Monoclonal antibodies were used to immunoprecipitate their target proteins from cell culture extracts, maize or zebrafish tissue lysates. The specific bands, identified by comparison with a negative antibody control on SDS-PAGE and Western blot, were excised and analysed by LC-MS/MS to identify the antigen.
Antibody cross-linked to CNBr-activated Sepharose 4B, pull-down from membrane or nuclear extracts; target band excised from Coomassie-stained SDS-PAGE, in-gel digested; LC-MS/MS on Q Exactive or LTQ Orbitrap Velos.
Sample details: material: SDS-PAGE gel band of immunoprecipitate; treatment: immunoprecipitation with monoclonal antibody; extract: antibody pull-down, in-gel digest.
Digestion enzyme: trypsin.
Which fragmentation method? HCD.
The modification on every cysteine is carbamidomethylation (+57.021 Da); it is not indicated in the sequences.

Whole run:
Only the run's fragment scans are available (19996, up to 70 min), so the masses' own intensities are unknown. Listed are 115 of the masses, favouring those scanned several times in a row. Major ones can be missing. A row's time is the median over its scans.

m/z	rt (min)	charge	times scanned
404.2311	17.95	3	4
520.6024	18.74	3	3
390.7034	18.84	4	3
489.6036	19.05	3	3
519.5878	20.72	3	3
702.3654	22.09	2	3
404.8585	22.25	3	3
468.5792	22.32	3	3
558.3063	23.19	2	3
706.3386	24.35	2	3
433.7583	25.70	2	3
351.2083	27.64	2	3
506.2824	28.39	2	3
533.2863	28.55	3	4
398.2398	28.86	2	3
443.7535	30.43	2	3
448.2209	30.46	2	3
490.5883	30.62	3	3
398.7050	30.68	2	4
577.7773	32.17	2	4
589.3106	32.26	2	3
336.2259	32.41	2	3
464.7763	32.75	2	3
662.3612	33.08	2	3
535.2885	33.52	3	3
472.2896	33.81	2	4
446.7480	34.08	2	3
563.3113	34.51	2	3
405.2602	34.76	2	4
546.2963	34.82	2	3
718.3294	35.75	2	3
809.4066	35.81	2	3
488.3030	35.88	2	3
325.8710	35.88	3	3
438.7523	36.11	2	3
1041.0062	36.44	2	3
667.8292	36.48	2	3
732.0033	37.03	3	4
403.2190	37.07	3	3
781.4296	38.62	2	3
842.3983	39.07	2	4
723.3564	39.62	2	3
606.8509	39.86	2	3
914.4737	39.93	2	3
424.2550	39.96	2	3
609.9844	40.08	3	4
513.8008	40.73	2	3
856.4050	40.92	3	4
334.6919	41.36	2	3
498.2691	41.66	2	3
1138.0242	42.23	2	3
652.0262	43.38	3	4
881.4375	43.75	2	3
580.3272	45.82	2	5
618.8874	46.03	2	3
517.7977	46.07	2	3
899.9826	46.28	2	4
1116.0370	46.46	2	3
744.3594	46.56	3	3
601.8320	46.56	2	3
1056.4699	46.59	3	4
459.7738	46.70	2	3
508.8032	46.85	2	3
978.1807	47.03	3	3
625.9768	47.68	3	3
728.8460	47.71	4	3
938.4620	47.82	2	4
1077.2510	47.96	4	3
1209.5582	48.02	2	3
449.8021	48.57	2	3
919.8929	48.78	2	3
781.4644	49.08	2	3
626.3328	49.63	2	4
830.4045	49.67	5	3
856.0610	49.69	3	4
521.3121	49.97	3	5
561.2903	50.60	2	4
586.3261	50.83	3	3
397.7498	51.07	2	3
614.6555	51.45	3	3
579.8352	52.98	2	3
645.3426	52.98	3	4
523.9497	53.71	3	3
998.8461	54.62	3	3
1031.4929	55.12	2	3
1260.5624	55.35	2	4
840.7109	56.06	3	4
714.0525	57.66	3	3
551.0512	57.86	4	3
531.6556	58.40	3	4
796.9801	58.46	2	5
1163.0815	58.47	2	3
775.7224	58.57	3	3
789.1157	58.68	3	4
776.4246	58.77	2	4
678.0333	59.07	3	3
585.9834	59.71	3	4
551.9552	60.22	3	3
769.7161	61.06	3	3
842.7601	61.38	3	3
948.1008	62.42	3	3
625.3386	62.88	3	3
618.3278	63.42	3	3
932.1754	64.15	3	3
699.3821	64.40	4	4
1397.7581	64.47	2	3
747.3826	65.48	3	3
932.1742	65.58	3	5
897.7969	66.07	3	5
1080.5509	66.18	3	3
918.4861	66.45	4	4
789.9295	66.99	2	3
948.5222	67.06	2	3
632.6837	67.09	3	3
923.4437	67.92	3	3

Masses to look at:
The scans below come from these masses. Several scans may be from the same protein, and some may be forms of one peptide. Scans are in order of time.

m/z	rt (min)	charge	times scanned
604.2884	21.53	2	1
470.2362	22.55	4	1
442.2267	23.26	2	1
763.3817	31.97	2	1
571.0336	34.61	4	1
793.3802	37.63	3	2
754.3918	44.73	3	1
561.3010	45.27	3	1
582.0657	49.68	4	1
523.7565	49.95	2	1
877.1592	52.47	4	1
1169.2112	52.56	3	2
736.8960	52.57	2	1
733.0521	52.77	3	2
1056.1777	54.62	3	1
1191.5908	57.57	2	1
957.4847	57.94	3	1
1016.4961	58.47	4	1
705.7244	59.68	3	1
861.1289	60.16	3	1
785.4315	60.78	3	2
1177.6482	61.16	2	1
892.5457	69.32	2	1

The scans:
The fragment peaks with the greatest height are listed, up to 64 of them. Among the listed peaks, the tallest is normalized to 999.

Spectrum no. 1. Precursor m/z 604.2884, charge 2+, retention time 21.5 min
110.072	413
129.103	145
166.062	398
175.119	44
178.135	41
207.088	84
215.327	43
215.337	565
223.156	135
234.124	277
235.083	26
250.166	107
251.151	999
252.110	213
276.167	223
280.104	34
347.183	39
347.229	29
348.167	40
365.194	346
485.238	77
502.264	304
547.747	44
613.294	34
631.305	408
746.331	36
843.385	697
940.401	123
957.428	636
Peaks accounted for:
251.151  b2
843.385  y7
957.428  y8
110.072  imm. H
631.305  y5
365.194  b3
502.264  y4
276.167  y2
252.110  internal HN
223.156  a2
940.401  y8-NH3
485.238  y4-NH3
547.747  y9²⁺
175.119  y1
348.167  b3-NH3
347.183  b3-H2O
746.331  y6
613.294  y5-H2O
Leading candidate: IHNPDEPETR, probability 99%
Source protein: C2 domain-containing protein 5 (C2CD5, Q86YS7, Homo sapiens)

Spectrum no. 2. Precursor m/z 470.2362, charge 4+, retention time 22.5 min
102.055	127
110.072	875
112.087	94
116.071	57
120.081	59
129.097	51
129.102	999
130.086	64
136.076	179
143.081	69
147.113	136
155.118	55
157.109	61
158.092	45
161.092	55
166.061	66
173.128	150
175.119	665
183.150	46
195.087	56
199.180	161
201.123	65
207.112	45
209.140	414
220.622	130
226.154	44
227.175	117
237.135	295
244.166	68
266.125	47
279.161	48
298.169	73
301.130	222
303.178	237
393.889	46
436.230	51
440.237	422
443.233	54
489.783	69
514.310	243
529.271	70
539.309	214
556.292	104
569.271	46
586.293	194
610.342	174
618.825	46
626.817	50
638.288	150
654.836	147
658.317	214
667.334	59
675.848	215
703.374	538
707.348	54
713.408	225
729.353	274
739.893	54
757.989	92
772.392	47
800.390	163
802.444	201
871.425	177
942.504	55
Peaks accounted for: none
Leading candidate: no reliable match
Some peaks fit a peptide that may have been co-isolated: TRAEAEAAAVHGAR, charge 3, m/z 470.58; its peaks: y1 175.119, y3 303.178, y4 440.237, b5 529.271, y5 539.309, y6 610.342, b6 658.317, b7 729.353, b8 800.390, b9 871.425

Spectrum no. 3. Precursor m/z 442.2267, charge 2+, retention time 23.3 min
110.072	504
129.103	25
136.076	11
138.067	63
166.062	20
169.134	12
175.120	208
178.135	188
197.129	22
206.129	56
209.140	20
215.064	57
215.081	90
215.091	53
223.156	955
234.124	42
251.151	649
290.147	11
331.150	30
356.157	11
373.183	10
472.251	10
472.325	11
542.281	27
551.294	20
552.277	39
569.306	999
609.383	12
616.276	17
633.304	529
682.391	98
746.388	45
Peaks accounted for:
569.306  y5-CH4SO
223.156  a2
251.151  b2
633.304  y5
110.072  imm. H
175.120  y1
682.391  y6-CH4SO
746.388  y6
197.129  internal PV
616.276  y5-NH3
169.134  internal PV-CO
290.147  y2
472.251  y4-CH4SO
373.183  y3-CH4SO
Leading candidate: HLPVM(+15.99)DR, probability 98%
Source protein: C2 domain-containing protein 5 (C2CD5, Q86YS7, Homo sapiens)

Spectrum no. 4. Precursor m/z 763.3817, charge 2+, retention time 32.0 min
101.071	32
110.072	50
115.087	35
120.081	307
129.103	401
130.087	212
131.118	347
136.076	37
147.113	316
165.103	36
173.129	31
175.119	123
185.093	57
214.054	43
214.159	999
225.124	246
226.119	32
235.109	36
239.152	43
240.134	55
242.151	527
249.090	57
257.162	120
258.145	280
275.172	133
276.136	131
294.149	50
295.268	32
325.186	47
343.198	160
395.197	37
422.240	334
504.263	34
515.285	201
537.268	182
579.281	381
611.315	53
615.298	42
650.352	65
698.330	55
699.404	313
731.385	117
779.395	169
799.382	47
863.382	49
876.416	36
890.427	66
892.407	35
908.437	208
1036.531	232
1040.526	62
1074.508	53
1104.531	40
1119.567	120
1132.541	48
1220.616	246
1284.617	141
Peaks accounted for:
242.151  b2
129.103  y1-H2O
422.240  y3
147.113  y1
120.081  imm. F
258.145  y2-NH3
1220.616  y10-CH4SO
225.124  b2-NH3
1036.531  y8
130.087  y1-NH3
908.437  y7
537.268  y4
779.395  y6
343.198  b3
1284.617  y10
275.172  y2
276.136  internal FQ
1119.567  y9-CH4SO
257.162  y2-H2O
731.385  precursor-CH4SO²⁺
890.427  y7-H2O
650.352  y5
1040.526  b9-CH4SO
249.090  internal TM(+15.99)
698.330  y11-NH3²⁺
325.186  b3-H2O
1104.531  b9
876.416  b7
101.071  imm. Q
Leading candidate: LQTM(+15.99)KEELDFQK, probability 99%
Source protein: Prelamin-A/C (LMNA, P02545, Homo sapiens)

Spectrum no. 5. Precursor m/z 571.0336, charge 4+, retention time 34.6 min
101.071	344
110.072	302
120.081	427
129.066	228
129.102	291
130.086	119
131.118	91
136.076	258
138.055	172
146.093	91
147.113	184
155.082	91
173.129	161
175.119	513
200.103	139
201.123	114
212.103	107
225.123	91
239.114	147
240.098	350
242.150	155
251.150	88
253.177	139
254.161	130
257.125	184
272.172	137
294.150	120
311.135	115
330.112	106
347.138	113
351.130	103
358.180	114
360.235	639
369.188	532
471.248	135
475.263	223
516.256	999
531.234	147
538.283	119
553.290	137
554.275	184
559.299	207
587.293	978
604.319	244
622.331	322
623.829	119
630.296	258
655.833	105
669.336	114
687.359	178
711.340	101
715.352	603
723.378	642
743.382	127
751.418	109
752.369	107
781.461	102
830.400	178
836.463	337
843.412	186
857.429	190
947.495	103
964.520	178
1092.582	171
Peaks accounted for:
516.256  b4
587.293  b5
723.378  y6
360.235  y3
715.352  b6
369.188  b3
175.119  y1
120.081  imm. F
101.071  imm. Q
836.463  y7
622.331  y5
604.319  y5-H2O
475.263  y4
559.299  a5
843.412  b7
257.125  internal QQ
830.400  b14²⁺
964.520  y8
687.359  a6
1092.582  y9
242.150  internal QL
200.103  internal AQ
254.161  b2
294.150  b5²⁺
538.283  y9-NH3²⁺
623.829  y11-CH4SO²⁺
358.180  b6²⁺
347.138  internal QAM(+15.99)
655.833  y11²⁺
947.495  y8-NH3
711.340  y12-NH3²⁺
Leading candidate: RPDFAQQQAM(+15.99)QQLTFDGKR, probability 99%
Source protein: pre-mRNA 3' end processing protein WDR33 (WDR33, Q9C0J8, Homo sapiens)

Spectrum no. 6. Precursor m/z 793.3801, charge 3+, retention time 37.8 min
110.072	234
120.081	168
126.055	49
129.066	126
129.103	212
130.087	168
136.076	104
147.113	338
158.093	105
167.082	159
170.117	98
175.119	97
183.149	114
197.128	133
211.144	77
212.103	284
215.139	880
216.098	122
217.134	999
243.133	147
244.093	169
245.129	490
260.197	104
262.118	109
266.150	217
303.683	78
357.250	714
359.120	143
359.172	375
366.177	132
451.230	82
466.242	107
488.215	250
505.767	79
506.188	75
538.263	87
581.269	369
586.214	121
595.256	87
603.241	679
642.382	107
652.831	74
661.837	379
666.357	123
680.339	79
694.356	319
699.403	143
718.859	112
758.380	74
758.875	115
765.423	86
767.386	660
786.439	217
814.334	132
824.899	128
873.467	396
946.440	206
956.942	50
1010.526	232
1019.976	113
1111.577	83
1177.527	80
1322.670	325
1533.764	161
Peaks accounted for:
217.134  internal PF-CO
215.139  a2
357.250  y3
603.241  internal PFNED
767.386  y15²⁺
245.129  internal PF
873.467  y9
661.837  y13²⁺
359.172  internal PFN
147.113  y1
1322.670  y13
212.103  internal PN
488.215  internal PFNE
110.072  imm. H
1010.526  y10
786.439  y8
129.103  y1-H2O
946.440  y18²⁺
244.093  internal NE
130.087  y1-NH3
120.081  imm. F
1533.764  y15
243.133  b2
359.120  internal NED
699.403  y7
824.899  y16²⁺
216.098  internal NT
758.875  y15-NH3²⁺
183.149  internal IP-CO
1019.976  y19²⁺
718.859  y14²⁺
262.118  internal FN
642.382  y6
260.197  y2
1111.577  y11
505.767  y10²⁺
211.144  internal IP
506.188  internal FNED
758.380  y15-H2O²⁺
652.831  y13-H2O²⁺
Leading candidate: EIPFNEDPNPNTHSSGPSTPLK, probability 99%
Source protein: C2 domain-containing protein 5 (C2CD5, Q86YS7, Homo sapiens)

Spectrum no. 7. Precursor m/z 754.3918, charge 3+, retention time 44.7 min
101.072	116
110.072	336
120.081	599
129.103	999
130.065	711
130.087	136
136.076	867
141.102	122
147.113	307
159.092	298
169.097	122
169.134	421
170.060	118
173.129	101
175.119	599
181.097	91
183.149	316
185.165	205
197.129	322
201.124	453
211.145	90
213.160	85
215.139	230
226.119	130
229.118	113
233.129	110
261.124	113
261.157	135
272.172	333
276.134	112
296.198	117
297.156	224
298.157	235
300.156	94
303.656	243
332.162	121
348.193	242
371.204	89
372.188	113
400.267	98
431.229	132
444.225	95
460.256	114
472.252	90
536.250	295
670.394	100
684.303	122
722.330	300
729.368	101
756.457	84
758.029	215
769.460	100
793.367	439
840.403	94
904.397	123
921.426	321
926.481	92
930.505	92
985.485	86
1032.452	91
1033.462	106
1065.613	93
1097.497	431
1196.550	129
Peaks accounted for:
129.103  y1-H2O
136.076  imm. Y
120.081  imm. F
793.367  y6
169.134  a2
197.129  b2
921.426  y7
147.113  y1
722.330  y5
159.092  imm. W
536.250  y4
297.156  internal PAQ
130.087  y1-NH3
261.157  y2
431.229  b4
1196.550  y9
904.397  y7-NH3
332.162  internal PYA
101.072  imm. Q
460.256  internal PYAK
372.188  y3-NH3
1033.462  y8-NH3 M+1
729.368  y6-CH4SO
769.460  b7
670.394  internal PYAKPI
444.225  internal PAQF
1065.613  b10
1032.452  y8-NH3
472.252  y4-CH4SO
371.204  y3-H2O
985.485  y8-CH4SO
Leading candidate: VPYAKPIPAQFQQAWM(+15.99)QNK, probability 99%
Source protein: pre-mRNA 3' end processing protein WDR33 (WDR33, Q9C0J8, Homo sapiens)

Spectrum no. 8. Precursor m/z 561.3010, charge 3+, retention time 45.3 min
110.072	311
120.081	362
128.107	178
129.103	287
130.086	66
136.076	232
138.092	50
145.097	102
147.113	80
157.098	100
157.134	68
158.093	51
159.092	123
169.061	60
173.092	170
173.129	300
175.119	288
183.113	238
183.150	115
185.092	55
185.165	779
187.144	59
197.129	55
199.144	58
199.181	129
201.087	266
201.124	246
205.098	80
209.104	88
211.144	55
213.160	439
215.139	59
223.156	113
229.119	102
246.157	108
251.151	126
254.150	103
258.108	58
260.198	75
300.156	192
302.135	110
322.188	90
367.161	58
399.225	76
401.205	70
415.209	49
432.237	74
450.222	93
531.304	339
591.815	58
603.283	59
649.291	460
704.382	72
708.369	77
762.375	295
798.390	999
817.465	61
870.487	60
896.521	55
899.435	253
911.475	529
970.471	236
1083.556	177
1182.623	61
Peaks accounted for:
649.291  y7
110.072  imm. H
173.129  a2
762.375  y8
175.119  y1
899.435  y9
201.124  b2
183.113  b2-H2O
970.471  y10
300.156  internal AEV
1083.556  y11
302.135  internal TAE
254.150  b3-H2O
450.222  y9²⁺
322.188  internal LAH
399.225  internal AEVV
401.205  b4
1182.623  y12
591.815  y12²⁺
158.093  y1-NH3
Leading candidate: VTAEVVLAHLGGGS(+27.99)TSR, probability 35%; VTAEVVLAHLGGGSTS(+27.99)R, probability 35%; VTAEVVLAHLGGGST(+27.99)SR, probability 15%
Source protein: Dolichyl-diphosphooligosaccharide--protein glycosyltransferase subunit 1 (RPN1, P04843, Homo sapiens)

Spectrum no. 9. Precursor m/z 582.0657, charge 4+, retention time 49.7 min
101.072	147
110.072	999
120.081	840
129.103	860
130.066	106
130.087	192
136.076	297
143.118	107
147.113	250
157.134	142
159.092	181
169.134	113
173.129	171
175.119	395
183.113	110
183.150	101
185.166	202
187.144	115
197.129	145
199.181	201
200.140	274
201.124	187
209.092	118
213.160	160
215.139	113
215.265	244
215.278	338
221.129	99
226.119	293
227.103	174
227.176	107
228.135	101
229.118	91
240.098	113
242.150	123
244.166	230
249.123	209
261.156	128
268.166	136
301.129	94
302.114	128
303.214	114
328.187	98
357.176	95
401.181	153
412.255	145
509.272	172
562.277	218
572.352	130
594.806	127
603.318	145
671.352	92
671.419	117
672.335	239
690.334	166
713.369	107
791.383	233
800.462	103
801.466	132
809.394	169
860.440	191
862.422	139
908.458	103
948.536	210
Peaks accounted for:
110.072  imm. H
129.103  y1-H2O
120.081  imm. F
136.076  imm. Y
226.119  b2-NH3
147.113  y1
672.335  y5
791.383  y6-H2O
130.087  y1-NH3
509.272  y4
809.394  y6
101.072  imm. Q
603.318  b10²⁺
261.156  y2
594.806  b10-NH3²⁺
908.458  y7
328.187  internal DIV
357.176  internal VEQ
Leading candidate: KNLVEQHIQDIVVHYTFNK, probability 90%
Source protein: Dolichyl-diphosphooligosaccharide--protein glycosyltransferase subunit 1 (RPN1, P04843, Homo sapiens)

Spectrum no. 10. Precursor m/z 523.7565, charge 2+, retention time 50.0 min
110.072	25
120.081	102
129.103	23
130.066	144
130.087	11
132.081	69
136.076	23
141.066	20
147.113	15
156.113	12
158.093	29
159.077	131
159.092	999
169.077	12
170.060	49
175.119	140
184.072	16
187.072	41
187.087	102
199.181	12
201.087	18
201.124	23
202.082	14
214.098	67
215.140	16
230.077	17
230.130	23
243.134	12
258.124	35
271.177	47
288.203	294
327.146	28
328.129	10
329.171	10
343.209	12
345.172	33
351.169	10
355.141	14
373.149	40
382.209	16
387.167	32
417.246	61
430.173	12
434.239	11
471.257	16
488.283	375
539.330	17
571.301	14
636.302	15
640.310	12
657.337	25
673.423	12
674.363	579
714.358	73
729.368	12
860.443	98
Peaks accounted for:
159.092  imm. W
674.363  y5
488.283  y4
288.203  y2
175.119  y1
159.077  a2
860.443  y6
417.246  y3
271.177  y2-NH3
187.072  b2
373.149  b3
258.124  internal AW
387.167  internal WAE
158.093  y1-NH3
657.337  y5-NH3
230.130  internal AW-CO
201.087  internal AE
215.140  internal EI-CO
471.257  y4-NH3
355.141  b3-H2O
243.134  internal EI
329.171  y5-NH3²⁺
Leading candidate: DAWWAEIR, probability 99%
Source protein: C2 domain-containing protein 5 (C2CD5, Q86YS7, Homo sapiens)

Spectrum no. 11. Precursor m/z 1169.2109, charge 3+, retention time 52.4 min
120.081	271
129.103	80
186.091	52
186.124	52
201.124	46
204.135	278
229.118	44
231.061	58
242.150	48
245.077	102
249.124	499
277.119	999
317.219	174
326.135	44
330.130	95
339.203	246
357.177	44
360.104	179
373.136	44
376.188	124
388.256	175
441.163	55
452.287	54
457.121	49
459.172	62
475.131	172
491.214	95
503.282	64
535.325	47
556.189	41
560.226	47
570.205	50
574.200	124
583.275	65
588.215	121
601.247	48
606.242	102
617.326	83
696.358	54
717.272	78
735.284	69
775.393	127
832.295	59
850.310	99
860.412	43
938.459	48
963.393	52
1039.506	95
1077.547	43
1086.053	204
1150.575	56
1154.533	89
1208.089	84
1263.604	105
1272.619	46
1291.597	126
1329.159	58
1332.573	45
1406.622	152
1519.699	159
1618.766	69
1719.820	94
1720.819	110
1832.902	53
Peaks accounted for:
277.119  b2
249.124  a2
204.135  y2
120.081  imm. F
339.203  internal PLQ
1086.053  y20²⁺
360.104  internal DDE
388.256  y4
317.219  y3
475.131  internal DDED
1519.699  y14
1406.622  y13
775.393  y8
1291.597  y12
376.188  b3
1720.819  y16 M+1
1263.604  y23-NH3²⁺
606.242  b5
245.077  internal DE
850.310  b7
330.130  internal VDD
1039.506  y10
491.214  b4
1719.820  y16
1154.533  y11
1208.089  y22²⁺
617.326  y6
129.103  y1-H2O
717.272  b6-H2O
735.284  b6
1618.766  y15
503.282  y5
459.172  internal EVDD
832.295  b7-H2O
231.061  internal DD
1150.575  y21²⁺
452.287  internal PLQI
1832.902  y17
963.393  b8
186.124  y2-H2O
242.150  internal LQ
938.459  y9
201.124  internal TV
357.177  internal DLQ
373.136  internal QDE
229.118  internal EV
1077.547  y20-NH3²⁺
860.412  y16²⁺
Leading candidate: FEVDDEDLQDEPLQITVLDHDTYSANDAIGK, probability 99%
Source protein: C2 domain-containing protein 5 (C2CD5, Q86YS7, Homo sapiens)

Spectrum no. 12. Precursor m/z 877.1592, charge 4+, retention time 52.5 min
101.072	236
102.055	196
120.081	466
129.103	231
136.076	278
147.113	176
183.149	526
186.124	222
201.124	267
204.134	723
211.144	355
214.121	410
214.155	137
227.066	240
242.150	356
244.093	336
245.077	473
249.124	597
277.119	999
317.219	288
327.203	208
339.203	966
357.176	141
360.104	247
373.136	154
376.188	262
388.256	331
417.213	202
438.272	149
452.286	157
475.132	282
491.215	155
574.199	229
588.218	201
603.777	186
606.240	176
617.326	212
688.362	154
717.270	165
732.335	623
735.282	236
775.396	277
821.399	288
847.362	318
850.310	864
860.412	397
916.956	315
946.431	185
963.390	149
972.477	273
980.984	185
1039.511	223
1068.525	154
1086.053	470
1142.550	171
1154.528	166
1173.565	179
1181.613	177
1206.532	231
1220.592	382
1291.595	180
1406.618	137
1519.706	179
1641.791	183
The same neutral mass as scan 11, in a different charge state and at about the same time. Shared peaks include that scan's y8, y10, y11, y12, y13, y14, y16²⁺ and y20²⁺.
Peaks accounted for:
277.119  b2
339.203  internal PLQ
850.310  b7
204.134  y2
249.124  a2
183.149  internal PL-CO
245.077  internal DE
1086.053  y20²⁺
120.081  imm. F
860.412  y16²⁺
242.150  internal LQ
211.144  internal PL
244.093  internal QD
388.256  y4
916.956  y17²⁺
317.219  y3
475.132  internal DDED
136.076  imm. Y
775.396  y8
972.477  y18-NH3²⁺
201.124  internal TV
376.188  b3
360.104  internal DDE
227.066  internal DE-H2O
101.072  imm. Q
735.282  b6
129.103  y1-H2O
1039.511  y10
186.124  y2-H2O
617.326  y6
102.055  imm. E
980.984  y18²⁺
1291.595  y12
1519.706  y14
147.113  y1
606.240  b5
1154.528  y11
717.270  b6-H2O
452.286  internal PLQI
491.215  b4
688.362  y7
373.136  internal QDE
963.390  b8
357.176  internal DLQ
1406.618  y13
214.155  internal LQ-CO
Leading candidate: FEVDDEDLQDEPLQITVLDHDTYSANDAIGK, probability 99%
Source protein: C2 domain-containing protein 5 (C2CD5, Q86YS7, Homo sapiens)

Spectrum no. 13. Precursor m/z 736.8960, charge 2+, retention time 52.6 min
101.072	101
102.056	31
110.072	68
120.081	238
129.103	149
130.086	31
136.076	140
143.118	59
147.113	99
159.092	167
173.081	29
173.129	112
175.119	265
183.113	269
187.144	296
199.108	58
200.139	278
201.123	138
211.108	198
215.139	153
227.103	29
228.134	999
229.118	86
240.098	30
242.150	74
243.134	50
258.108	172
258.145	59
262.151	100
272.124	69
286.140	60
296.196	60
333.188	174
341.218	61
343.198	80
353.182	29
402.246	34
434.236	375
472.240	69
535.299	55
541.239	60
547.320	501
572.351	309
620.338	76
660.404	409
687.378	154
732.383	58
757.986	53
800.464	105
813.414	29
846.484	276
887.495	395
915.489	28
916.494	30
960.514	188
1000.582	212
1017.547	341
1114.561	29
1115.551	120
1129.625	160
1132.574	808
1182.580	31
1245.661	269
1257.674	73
Peaks accounted for:
228.134  b2
1132.574  y10
547.320  y5
660.404  y6
434.236  y4
1017.547  y9
187.144  internal LT-CO
200.139  a2
846.484  y7
1245.661  y11
175.119  y1
211.108  b2-NH3
333.188  y3
159.092  imm. W
215.139  internal LT
201.123  internal LN(+0.98)-CO
1115.551  y10-NH3
262.151  y2
229.118  internal LN(+0.98)
341.218  b3
286.140  internal LN(+0.98)G
1114.561  y10-H2O
Leading candidate: LNLN(+0.98)GNWLLTASR, probability 99%
Source protein: pre-mRNA 3' end processing protein WDR33 (WDR33, Q9C0J8, Homo sapiens)

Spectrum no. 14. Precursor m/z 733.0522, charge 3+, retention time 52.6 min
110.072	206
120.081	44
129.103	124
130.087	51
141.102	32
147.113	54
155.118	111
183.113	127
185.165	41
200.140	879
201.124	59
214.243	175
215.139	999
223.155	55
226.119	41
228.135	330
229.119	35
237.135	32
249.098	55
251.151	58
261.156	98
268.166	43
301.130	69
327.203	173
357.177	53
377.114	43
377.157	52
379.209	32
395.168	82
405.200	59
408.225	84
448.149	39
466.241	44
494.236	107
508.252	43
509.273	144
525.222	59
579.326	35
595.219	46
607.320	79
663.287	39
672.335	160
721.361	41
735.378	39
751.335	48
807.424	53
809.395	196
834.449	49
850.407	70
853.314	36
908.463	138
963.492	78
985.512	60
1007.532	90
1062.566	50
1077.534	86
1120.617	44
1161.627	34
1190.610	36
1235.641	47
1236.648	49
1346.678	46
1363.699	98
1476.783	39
Against scan 9, the neutral mass is about 128.10 Da lighter. Recurring here: that scan's y1, y2, y4, y5, y6 and y7.
Peaks accounted for:
200.140  a2
228.135  b2
110.072  imm. H
809.395  y6
327.203  b3
672.335  y5
509.273  y4
908.463  y7
129.103  y1-H2O
494.236  internal VEQH
1363.699  y11
261.156  y2
1007.532  y8
1077.534  b9
408.225  y3
395.168  internal EQH
301.130  internal HY
985.512  y16²⁺
405.200  y6²⁺
201.124  internal VE-CO
251.151  internal HI
223.155  internal HI-CO
147.113  y1
807.424  y13²⁺
357.177  internal VEQ
377.157  internal EQH-H2O
130.087  y1-NH3
834.449  b7
1236.648  y10 M+1
1235.641  y10
1346.678  y11-NH3
1120.617  y9
120.081  imm. F
508.252  internal EQHI
721.361  b6
1476.783  y12
1190.610  b10
229.119  internal VE
379.209  internal QHI
237.135  internal VH
Leading candidate: NLVEQHIQDIVVHYTFNK, probability 99%
Source protein: Dolichyl-diphosphooligosaccharide--protein glycosyltransferase subunit 1 (RPN1, P04843, Homo sapiens)

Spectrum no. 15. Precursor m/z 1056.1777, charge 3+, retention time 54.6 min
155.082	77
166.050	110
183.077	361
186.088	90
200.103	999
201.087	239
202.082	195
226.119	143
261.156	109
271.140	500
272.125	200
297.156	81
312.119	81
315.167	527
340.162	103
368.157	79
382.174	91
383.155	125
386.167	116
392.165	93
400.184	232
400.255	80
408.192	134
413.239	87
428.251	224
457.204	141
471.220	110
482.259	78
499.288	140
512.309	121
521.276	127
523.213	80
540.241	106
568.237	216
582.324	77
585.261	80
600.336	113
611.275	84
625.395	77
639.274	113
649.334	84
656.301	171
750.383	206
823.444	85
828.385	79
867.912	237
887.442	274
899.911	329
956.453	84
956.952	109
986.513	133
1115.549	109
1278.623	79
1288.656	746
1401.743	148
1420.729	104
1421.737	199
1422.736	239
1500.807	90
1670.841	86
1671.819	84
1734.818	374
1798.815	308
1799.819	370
Peaks accounted for:
200.103  b2
315.167  internal ISN
271.140  b3
1734.818  y14-CH4SO
1799.819  y14 M+1
183.077  b2-NH3
899.911  y14²⁺
1798.815  y14
887.442  y7
201.087  internal AE
867.912  y14-CH4SO²⁺
400.184  b4
428.251  internal ISNL
568.237  b6-NH3
750.383  y6
272.125  internal AEA
202.082  internal SN
656.301  b7
408.192  y3
986.513  y8
521.276  y4
383.155  b4-NH3
386.167  internal AEAN
639.274  b7-NH3
471.220  b5
261.156  y2
1115.549  y9
956.952  y15²⁺ M+1
392.165  internal PFM(+15.99)
382.174  b4-H2O
186.088  internal AN
823.444  y7-CH4SO
956.453  y15²⁺
649.334  y5
297.156  internal ISN-H2O
585.261  b6
828.385  b9
1278.623  y10
Leading candidate: AQAEANATAISNLLPFM(+15.99)EYEVHTQLM(+15.99)NK, probability 99%
Source protein: C2 domain-containing protein 5 (C2CD5, Q86YS7, Homo sapiens)

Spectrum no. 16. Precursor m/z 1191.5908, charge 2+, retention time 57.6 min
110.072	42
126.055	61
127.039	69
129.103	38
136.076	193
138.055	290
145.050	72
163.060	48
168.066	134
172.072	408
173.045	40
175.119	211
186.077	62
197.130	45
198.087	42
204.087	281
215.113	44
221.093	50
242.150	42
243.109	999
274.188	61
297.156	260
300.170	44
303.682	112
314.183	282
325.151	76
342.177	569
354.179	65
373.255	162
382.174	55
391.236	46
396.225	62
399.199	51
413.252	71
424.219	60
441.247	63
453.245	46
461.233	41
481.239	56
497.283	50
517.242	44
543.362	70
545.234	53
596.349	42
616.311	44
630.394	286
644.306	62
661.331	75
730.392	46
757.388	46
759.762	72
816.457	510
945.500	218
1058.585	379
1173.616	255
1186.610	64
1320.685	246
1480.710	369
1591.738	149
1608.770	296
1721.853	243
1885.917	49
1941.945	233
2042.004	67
Peaks accounted for:
243.109  b3
342.177  b4
816.457  y8
172.072  b2
1058.585  y10
1480.710  y13
1608.770  y14
630.394  y6
314.183  a4
1173.616  y11
1320.685  y12
1721.853  y15
1941.945  y17
945.500  y9
175.119  y1
136.076  imm. Y
373.255  y3
1591.738  y14-NH3
325.151  b4-NH3
661.331  b7
413.252  a5
543.362  y5
441.247  b5
644.306  b7-NH3
274.188  y2
424.219  b5-NH3
481.239  b6-NH3
221.093  internal GY
757.388  b8-NH3
215.113  a3
242.150  internal LQ
Leading candidate: GNAVVGYLQCFDLEGESGLVVR, probability 98%
Source protein: C2 domain-containing protein 5 (C2CD5, Q86YS7, Homo sapiens)

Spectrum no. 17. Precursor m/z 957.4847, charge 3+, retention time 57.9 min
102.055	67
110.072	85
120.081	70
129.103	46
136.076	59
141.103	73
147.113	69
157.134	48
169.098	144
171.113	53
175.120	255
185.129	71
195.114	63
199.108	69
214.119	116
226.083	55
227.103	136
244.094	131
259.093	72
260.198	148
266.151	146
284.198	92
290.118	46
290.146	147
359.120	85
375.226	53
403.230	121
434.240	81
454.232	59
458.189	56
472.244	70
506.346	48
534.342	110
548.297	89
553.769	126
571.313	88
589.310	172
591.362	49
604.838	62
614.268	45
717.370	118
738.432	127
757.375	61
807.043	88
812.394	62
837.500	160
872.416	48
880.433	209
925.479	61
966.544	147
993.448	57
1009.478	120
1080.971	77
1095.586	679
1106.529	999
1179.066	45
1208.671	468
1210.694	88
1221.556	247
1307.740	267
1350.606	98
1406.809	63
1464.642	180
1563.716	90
Peaks accounted for:
1106.529  y8
1095.586  b10
1208.671  b11
1307.740  b12
175.120  y1
1221.556  y9
880.433  y6
1464.642  y11
589.310  y4
837.500  b8
966.544  b9
290.146  y2
227.103  internal PE
244.094  internal NE
738.432  b7
553.769  y8²⁺
403.230  y3
1009.478  y7
717.370  y5
214.119  internal VN
534.342  b5
1350.606  y10
284.198  b3
1563.716  y12
548.297  b10²⁺
110.072  imm. H
359.120  internal NED
259.093  internal EE
120.081  imm. F
199.108  internal PE-CO
102.055  imm. E
1406.809  b13
604.838  b11²⁺
136.076  imm. Y
458.189  internal VNED
226.083  internal NE-H2O
171.113  b2
591.362  b6
506.346  a5
Leading candidate: AVIIHGFVEELVVNEDPEYQWIDR, probability 99%
Source protein: C2 domain-containing protein 5 (C2CD5, Q86YS7, Homo sapiens)

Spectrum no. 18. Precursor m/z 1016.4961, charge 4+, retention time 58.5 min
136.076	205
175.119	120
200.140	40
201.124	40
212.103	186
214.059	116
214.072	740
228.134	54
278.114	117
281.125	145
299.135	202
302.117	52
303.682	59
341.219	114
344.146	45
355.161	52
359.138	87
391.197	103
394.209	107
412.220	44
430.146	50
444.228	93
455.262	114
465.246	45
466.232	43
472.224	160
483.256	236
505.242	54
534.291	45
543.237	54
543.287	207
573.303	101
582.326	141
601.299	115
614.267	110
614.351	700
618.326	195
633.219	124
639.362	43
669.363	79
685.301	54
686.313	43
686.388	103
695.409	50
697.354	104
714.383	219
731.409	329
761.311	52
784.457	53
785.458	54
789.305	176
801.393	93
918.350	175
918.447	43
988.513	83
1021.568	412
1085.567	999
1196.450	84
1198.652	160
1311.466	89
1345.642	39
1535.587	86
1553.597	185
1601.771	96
Peaks accounted for:
1085.567  y10
614.351  y5
1021.568  y10-CH4SO
731.409  b6
483.256  internal PNSLA
714.383  b6-NH3
543.287  y10²⁺
136.076  imm. Y
299.135  internal PNS
618.326  b5
472.224  internal PGM(+15.99)GI
1198.652  y11
281.125  internal PNS-H2O
582.326  internal PNSLAV
633.219  internal PGM(+15.99)SED
278.114  b2
601.299  b5-NH3
341.219  internal LNL
455.262  internal NLNL
391.197  b3
359.138  internal PGM(+15.99)G
988.513  y9
785.458  y7 M+1
505.242  b4
784.457  y7
355.161  internal PEQ
302.117  internal PGM(+15.99)
344.146  internal DDL
412.220  internal PNSL
Leading candidate: YNLNLLPGM(+15.99)SEDGVEYDDLEPNSLAVIPGM(+15.99)GIPEQLK, probability 90%
Source protein: pre-mRNA 3' end processing protein WDR33 (WDR33, Q9C0J8, Homo sapiens)

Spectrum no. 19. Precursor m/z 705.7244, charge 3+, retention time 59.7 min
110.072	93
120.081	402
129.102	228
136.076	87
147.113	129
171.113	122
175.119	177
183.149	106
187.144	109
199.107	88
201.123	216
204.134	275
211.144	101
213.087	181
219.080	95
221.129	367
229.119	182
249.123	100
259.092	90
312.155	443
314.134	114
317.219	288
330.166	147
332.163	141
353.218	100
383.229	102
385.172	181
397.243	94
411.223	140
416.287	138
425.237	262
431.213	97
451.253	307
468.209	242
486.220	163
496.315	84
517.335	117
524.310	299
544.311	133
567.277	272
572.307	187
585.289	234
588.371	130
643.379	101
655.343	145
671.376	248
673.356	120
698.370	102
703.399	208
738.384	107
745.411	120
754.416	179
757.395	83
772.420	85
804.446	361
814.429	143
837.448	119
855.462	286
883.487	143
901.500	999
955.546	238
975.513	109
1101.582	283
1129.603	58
Peaks accounted for:
901.500  y9
312.155  b3
120.081  imm. F
221.129  internal FT-CO
804.446  y8
451.253  y9²⁺
524.310  b5
317.219  y3
855.462  b8-H2O
1101.582  b10
204.134  y2
425.237  internal PDVL
671.376  b6
585.289  internal PTDATV
129.102  y1-H2O
201.123  internal TV
703.399  y7
572.307  internal PDVLF
229.119  internal ID
385.172  internal PTDA
213.087  internal PD
754.416  b7-H2O
486.220  internal PTDAT
330.166  internal TID
883.487  y9-H2O
411.223  b4
416.287  y4
588.371  y6
147.113  y1
171.113  internal IG
673.356  internal PDVLFT
517.335  y5
314.134  internal PTD
183.149  internal LP-CO
383.229  a4
643.379  a6
211.144  internal LP
249.123  internal FT
431.213  internal TTID
199.107  internal PT
772.420  b7
496.315  a5
1129.603  y11
Leading candidate: VPDVLFTTIDLPTDATVIGK, probability 99%
Source protein: C2 domain-containing protein 5 (C2CD5, Q86YS7, Homo sapiens)

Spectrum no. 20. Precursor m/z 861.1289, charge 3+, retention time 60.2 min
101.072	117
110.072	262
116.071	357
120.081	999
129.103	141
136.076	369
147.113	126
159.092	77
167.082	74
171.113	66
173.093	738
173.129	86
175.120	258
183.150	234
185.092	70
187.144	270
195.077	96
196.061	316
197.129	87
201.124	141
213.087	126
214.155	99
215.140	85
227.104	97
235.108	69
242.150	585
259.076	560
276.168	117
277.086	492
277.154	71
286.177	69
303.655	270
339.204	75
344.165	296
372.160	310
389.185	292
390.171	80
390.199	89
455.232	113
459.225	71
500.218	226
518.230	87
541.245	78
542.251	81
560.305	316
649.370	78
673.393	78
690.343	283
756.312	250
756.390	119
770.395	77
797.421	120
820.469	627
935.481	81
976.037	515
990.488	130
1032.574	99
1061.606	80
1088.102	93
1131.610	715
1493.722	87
Peaks accounted for:
120.081  imm. F
1131.610  y10
242.150  internal IQ
259.076  b2-H2O
976.037  y18²⁺
277.086  b2
560.305  y5
372.160  b3-H2O
389.185  internal M(+15.99)IQ
500.218  b4-H2O
129.103  y1-H2O
147.113  y1
213.087  b2-CH4SO
101.072  imm. Q
1032.574  y19²⁺
214.155  internal IQ-CO
1088.102  y20-NH3²⁺
390.199  y3
518.230  b4
197.129  internal PV
935.481  y8
390.171  b3
673.393  y6
339.204  internal QLP
459.225  internal PVDF
171.113  internal LG
Leading candidate: EM(+15.99)IQLPGARPILDPVDFLGLQDK, probability 99%
Source protein: NADPH:adrenodoxin oxidoreductase, mitochondrial (FDXR, P22570, Homo sapiens)

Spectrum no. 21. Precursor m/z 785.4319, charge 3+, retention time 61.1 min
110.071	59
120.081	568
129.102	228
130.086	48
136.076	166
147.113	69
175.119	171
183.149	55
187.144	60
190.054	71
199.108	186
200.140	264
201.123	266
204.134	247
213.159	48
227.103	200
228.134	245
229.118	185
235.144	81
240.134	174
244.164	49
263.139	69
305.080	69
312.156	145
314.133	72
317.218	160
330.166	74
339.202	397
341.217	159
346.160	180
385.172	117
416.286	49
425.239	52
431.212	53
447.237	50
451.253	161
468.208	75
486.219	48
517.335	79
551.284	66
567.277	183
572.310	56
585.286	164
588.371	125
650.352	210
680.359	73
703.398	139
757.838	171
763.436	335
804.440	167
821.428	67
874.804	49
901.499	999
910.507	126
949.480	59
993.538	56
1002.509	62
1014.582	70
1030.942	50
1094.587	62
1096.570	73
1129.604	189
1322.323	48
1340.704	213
Relative to scan 19, this peptide measures about 239.12 Da heavier. Shared peaks include scan 19's y4, y5, y6, y7, y8, y9, y9²⁺ and y11. Shifted by that mass: that scan's b3 to 551.284 (b5 here), b4 to 650.352 (b6 here), b5 to 763.436 (b7 here), b6 to 910.507 (b8 here), b10 to 1340.704 (b12 here).
Peaks accounted for:
901.499  y9
120.081  imm. F
339.202  b3
763.436  b7
201.123  internal TV
204.134  y2
129.102  y1-H2O
1340.704  b12
650.352  b6
1129.604  y11
199.108  internal PT
229.118  internal ID
240.134  b2
804.440  y8
585.286  internal PTDATV
451.253  y9²⁺
317.218  y3
312.156  internal VPD
703.398  y7
910.507  b8
588.371  y6
385.172  internal PTDA
517.335  y5
330.166  internal TID
314.133  internal PTD
1014.582  y10
147.113  y1
551.284  b5
1094.587  b10-H2O
993.538  b9-H2O
572.310  internal PDVLF
431.212  internal TTID
425.239  internal PDVL
416.286  y4
213.159  internal VL
130.086  y1-NH3
486.219  internal PTDAT
Leading candidate: (-17.03)-QKVPDVLFTTIDLPTDATVIGK, probability 99%
Source protein: C2 domain-containing protein 5 (C2CD5, Q86YS7, Homo sapiens)

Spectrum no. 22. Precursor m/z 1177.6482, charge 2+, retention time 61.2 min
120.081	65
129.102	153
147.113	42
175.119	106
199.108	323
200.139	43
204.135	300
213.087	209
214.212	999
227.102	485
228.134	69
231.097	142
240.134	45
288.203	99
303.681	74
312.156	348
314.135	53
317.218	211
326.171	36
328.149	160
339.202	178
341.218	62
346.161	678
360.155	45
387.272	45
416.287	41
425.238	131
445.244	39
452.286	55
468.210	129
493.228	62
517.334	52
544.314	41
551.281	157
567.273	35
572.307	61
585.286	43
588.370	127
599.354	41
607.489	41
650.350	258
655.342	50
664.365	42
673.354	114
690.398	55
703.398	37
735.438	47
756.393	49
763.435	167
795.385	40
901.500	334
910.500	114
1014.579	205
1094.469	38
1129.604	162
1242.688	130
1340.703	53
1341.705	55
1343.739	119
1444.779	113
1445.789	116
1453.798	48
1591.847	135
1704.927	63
The same neutral mass as scan 21, at another charge and at about the same time. Recurring here: scan 21's y3, y4, y5, y6, y7, y9, y10 and y11.
Peaks accounted for:
312.156  internal VPD
901.500  y9
204.135  y2
650.350  b6
317.218  y3
1014.579  y10
339.202  b3
763.435  b7
1129.604  y11
551.281  b5
129.102  y1-H2O
1591.847  y15
425.238  internal PDVL
1242.688  y12
588.370  y6
1343.739  y13
1445.789  y14 M+1
673.354  internal PDVLFT
910.500  b8
1444.779  y14
120.081  imm. F
1704.927  y16
572.307  internal PDVLF
1341.705  b12 M+1
1340.703  b12
314.135  internal PTD
517.334  y5
1453.798  b13
735.438  a7
240.134  b2
585.286  internal PTDATV
147.113  y1
416.287  y4
703.398  y7
326.171  internal DLP
Leading candidate: (-17.03)-QKVPDVLFTTIDLPTDATVIGK, probability 99%
Source protein: C2 domain-containing protein 5 (C2CD5, Q86YS7, Homo sapiens)

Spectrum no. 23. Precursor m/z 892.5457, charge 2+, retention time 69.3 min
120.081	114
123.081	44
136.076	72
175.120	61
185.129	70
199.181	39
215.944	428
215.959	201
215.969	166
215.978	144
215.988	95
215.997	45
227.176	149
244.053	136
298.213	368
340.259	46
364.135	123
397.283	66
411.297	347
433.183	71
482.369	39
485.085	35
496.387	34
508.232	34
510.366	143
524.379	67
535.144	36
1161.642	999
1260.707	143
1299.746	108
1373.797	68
Peaks accounted for:
1161.642  y10
298.213  b3
411.297  b4
227.176  internal LL
1260.707  y11
120.081  imm. F
433.183  y3-NH3
185.129  b2
1373.797  y12
524.379  b5
397.283  internal LLIG
175.120  y1
340.259  internal LLL
199.181  internal LL-CO
496.387  a5
Leading candidate: ALLLLVPAFLLIGW(+31.99)GR, probability 35%
Source protein: Major facilitator superfamily domain-containing protein 10 (MFSD10, Q14728, Homo sapiens), if the peptide is right

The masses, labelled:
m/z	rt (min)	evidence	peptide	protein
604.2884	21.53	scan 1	IHNPDEPETR	C2CD5
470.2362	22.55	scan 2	unknown	-
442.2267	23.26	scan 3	HLPVM(+15.99)DR	C2CD5
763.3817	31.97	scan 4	LQTM(+15.99)KEELDFQK	LMNA
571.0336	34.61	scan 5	RPDFAQQQAM(+15.99)QQLTFDGKR	WDR33
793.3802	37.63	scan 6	EIPFNEDPNPNTHSSGPSTPLK	C2CD5
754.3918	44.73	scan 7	VPYAKPIPAQFQQAWM(+15.99)QNK	WDR33
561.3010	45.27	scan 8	VTAEVVLAHLGGGS(+27.99)TSR (site uncertain)	RPN1
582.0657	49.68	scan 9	KNLVEQHIQDIVVHYTFNK	RPN1
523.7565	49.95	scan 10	DAWWAEIR	C2CD5
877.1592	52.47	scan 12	FEVDDEDLQDEPLQITVLDHDTYSANDAIGK	C2CD5
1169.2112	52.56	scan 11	FEVDDEDLQDEPLQITVLDHDTYSANDAIGK	C2CD5
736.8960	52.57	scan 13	LNLN(+0.98)GNWLLTASR	WDR33
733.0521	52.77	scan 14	NLVEQHIQDIVVHYTFNK	RPN1
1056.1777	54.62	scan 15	AQAEANATAISNLLPFM(+15.99)EYEVHTQLM(+15.99)NK	C2CD5
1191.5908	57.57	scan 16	GNAVVGYLQCFDLEGESGLVVR	C2CD5
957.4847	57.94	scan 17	AVIIHGFVEELVVNEDPEYQWIDR	C2CD5
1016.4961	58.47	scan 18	YNLNLLPGM(+15.99)SEDGVEYDDLEPNSLAVIPGM(+15.99)GIPEQLK	WDR33
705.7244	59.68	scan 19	VPDVLFTTIDLPTDATVIGK	C2CD5
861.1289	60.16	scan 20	EM(+15.99)IQLPGARPILDPVDFLGLQDK	FDXR
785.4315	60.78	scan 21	(-17.03)-QKVPDVLFTTIDLPTDATVIGK	C2CD5
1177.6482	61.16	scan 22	(-17.03)-QKVPDVLFTTIDLPTDATVIGK	C2CD5
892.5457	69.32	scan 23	ALLLLVPAFLLIGW(+31.99)GR (only a guess)	MFSD10, if the peptide is right

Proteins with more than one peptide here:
- Scans 1, 3, 6, 10, 11, 12, 15, 16, 17, 19, 21 and 22: 10 peptides of C2 domain-containing protein 5 (C2CD5, Q86YS7, Homo sapiens). These scans cover residues 14-20, 58-88, 158-181, 216-237, 267-288, 379-396, 489-510 and 525-552 of its 1000 residues.
- Scans 5, 7, 13 and 18: 4 peptides of pre-mRNA 3' end processing protein WDR33 (WDR33, Q9C0J8, Homo sapiens). These scans cover residues 29-47, 296-308, 415-451 and 494-512 of its 1336 residues.
- Scans 8, 9 and 14: 3 peptides of Dolichyl-diphosphooligosaccharide--protein glycosyltransferase subunit 1 (RPN1, P04843, Homo sapiens). These scans cover residues 49-65 and 414-432 of its 607 residues.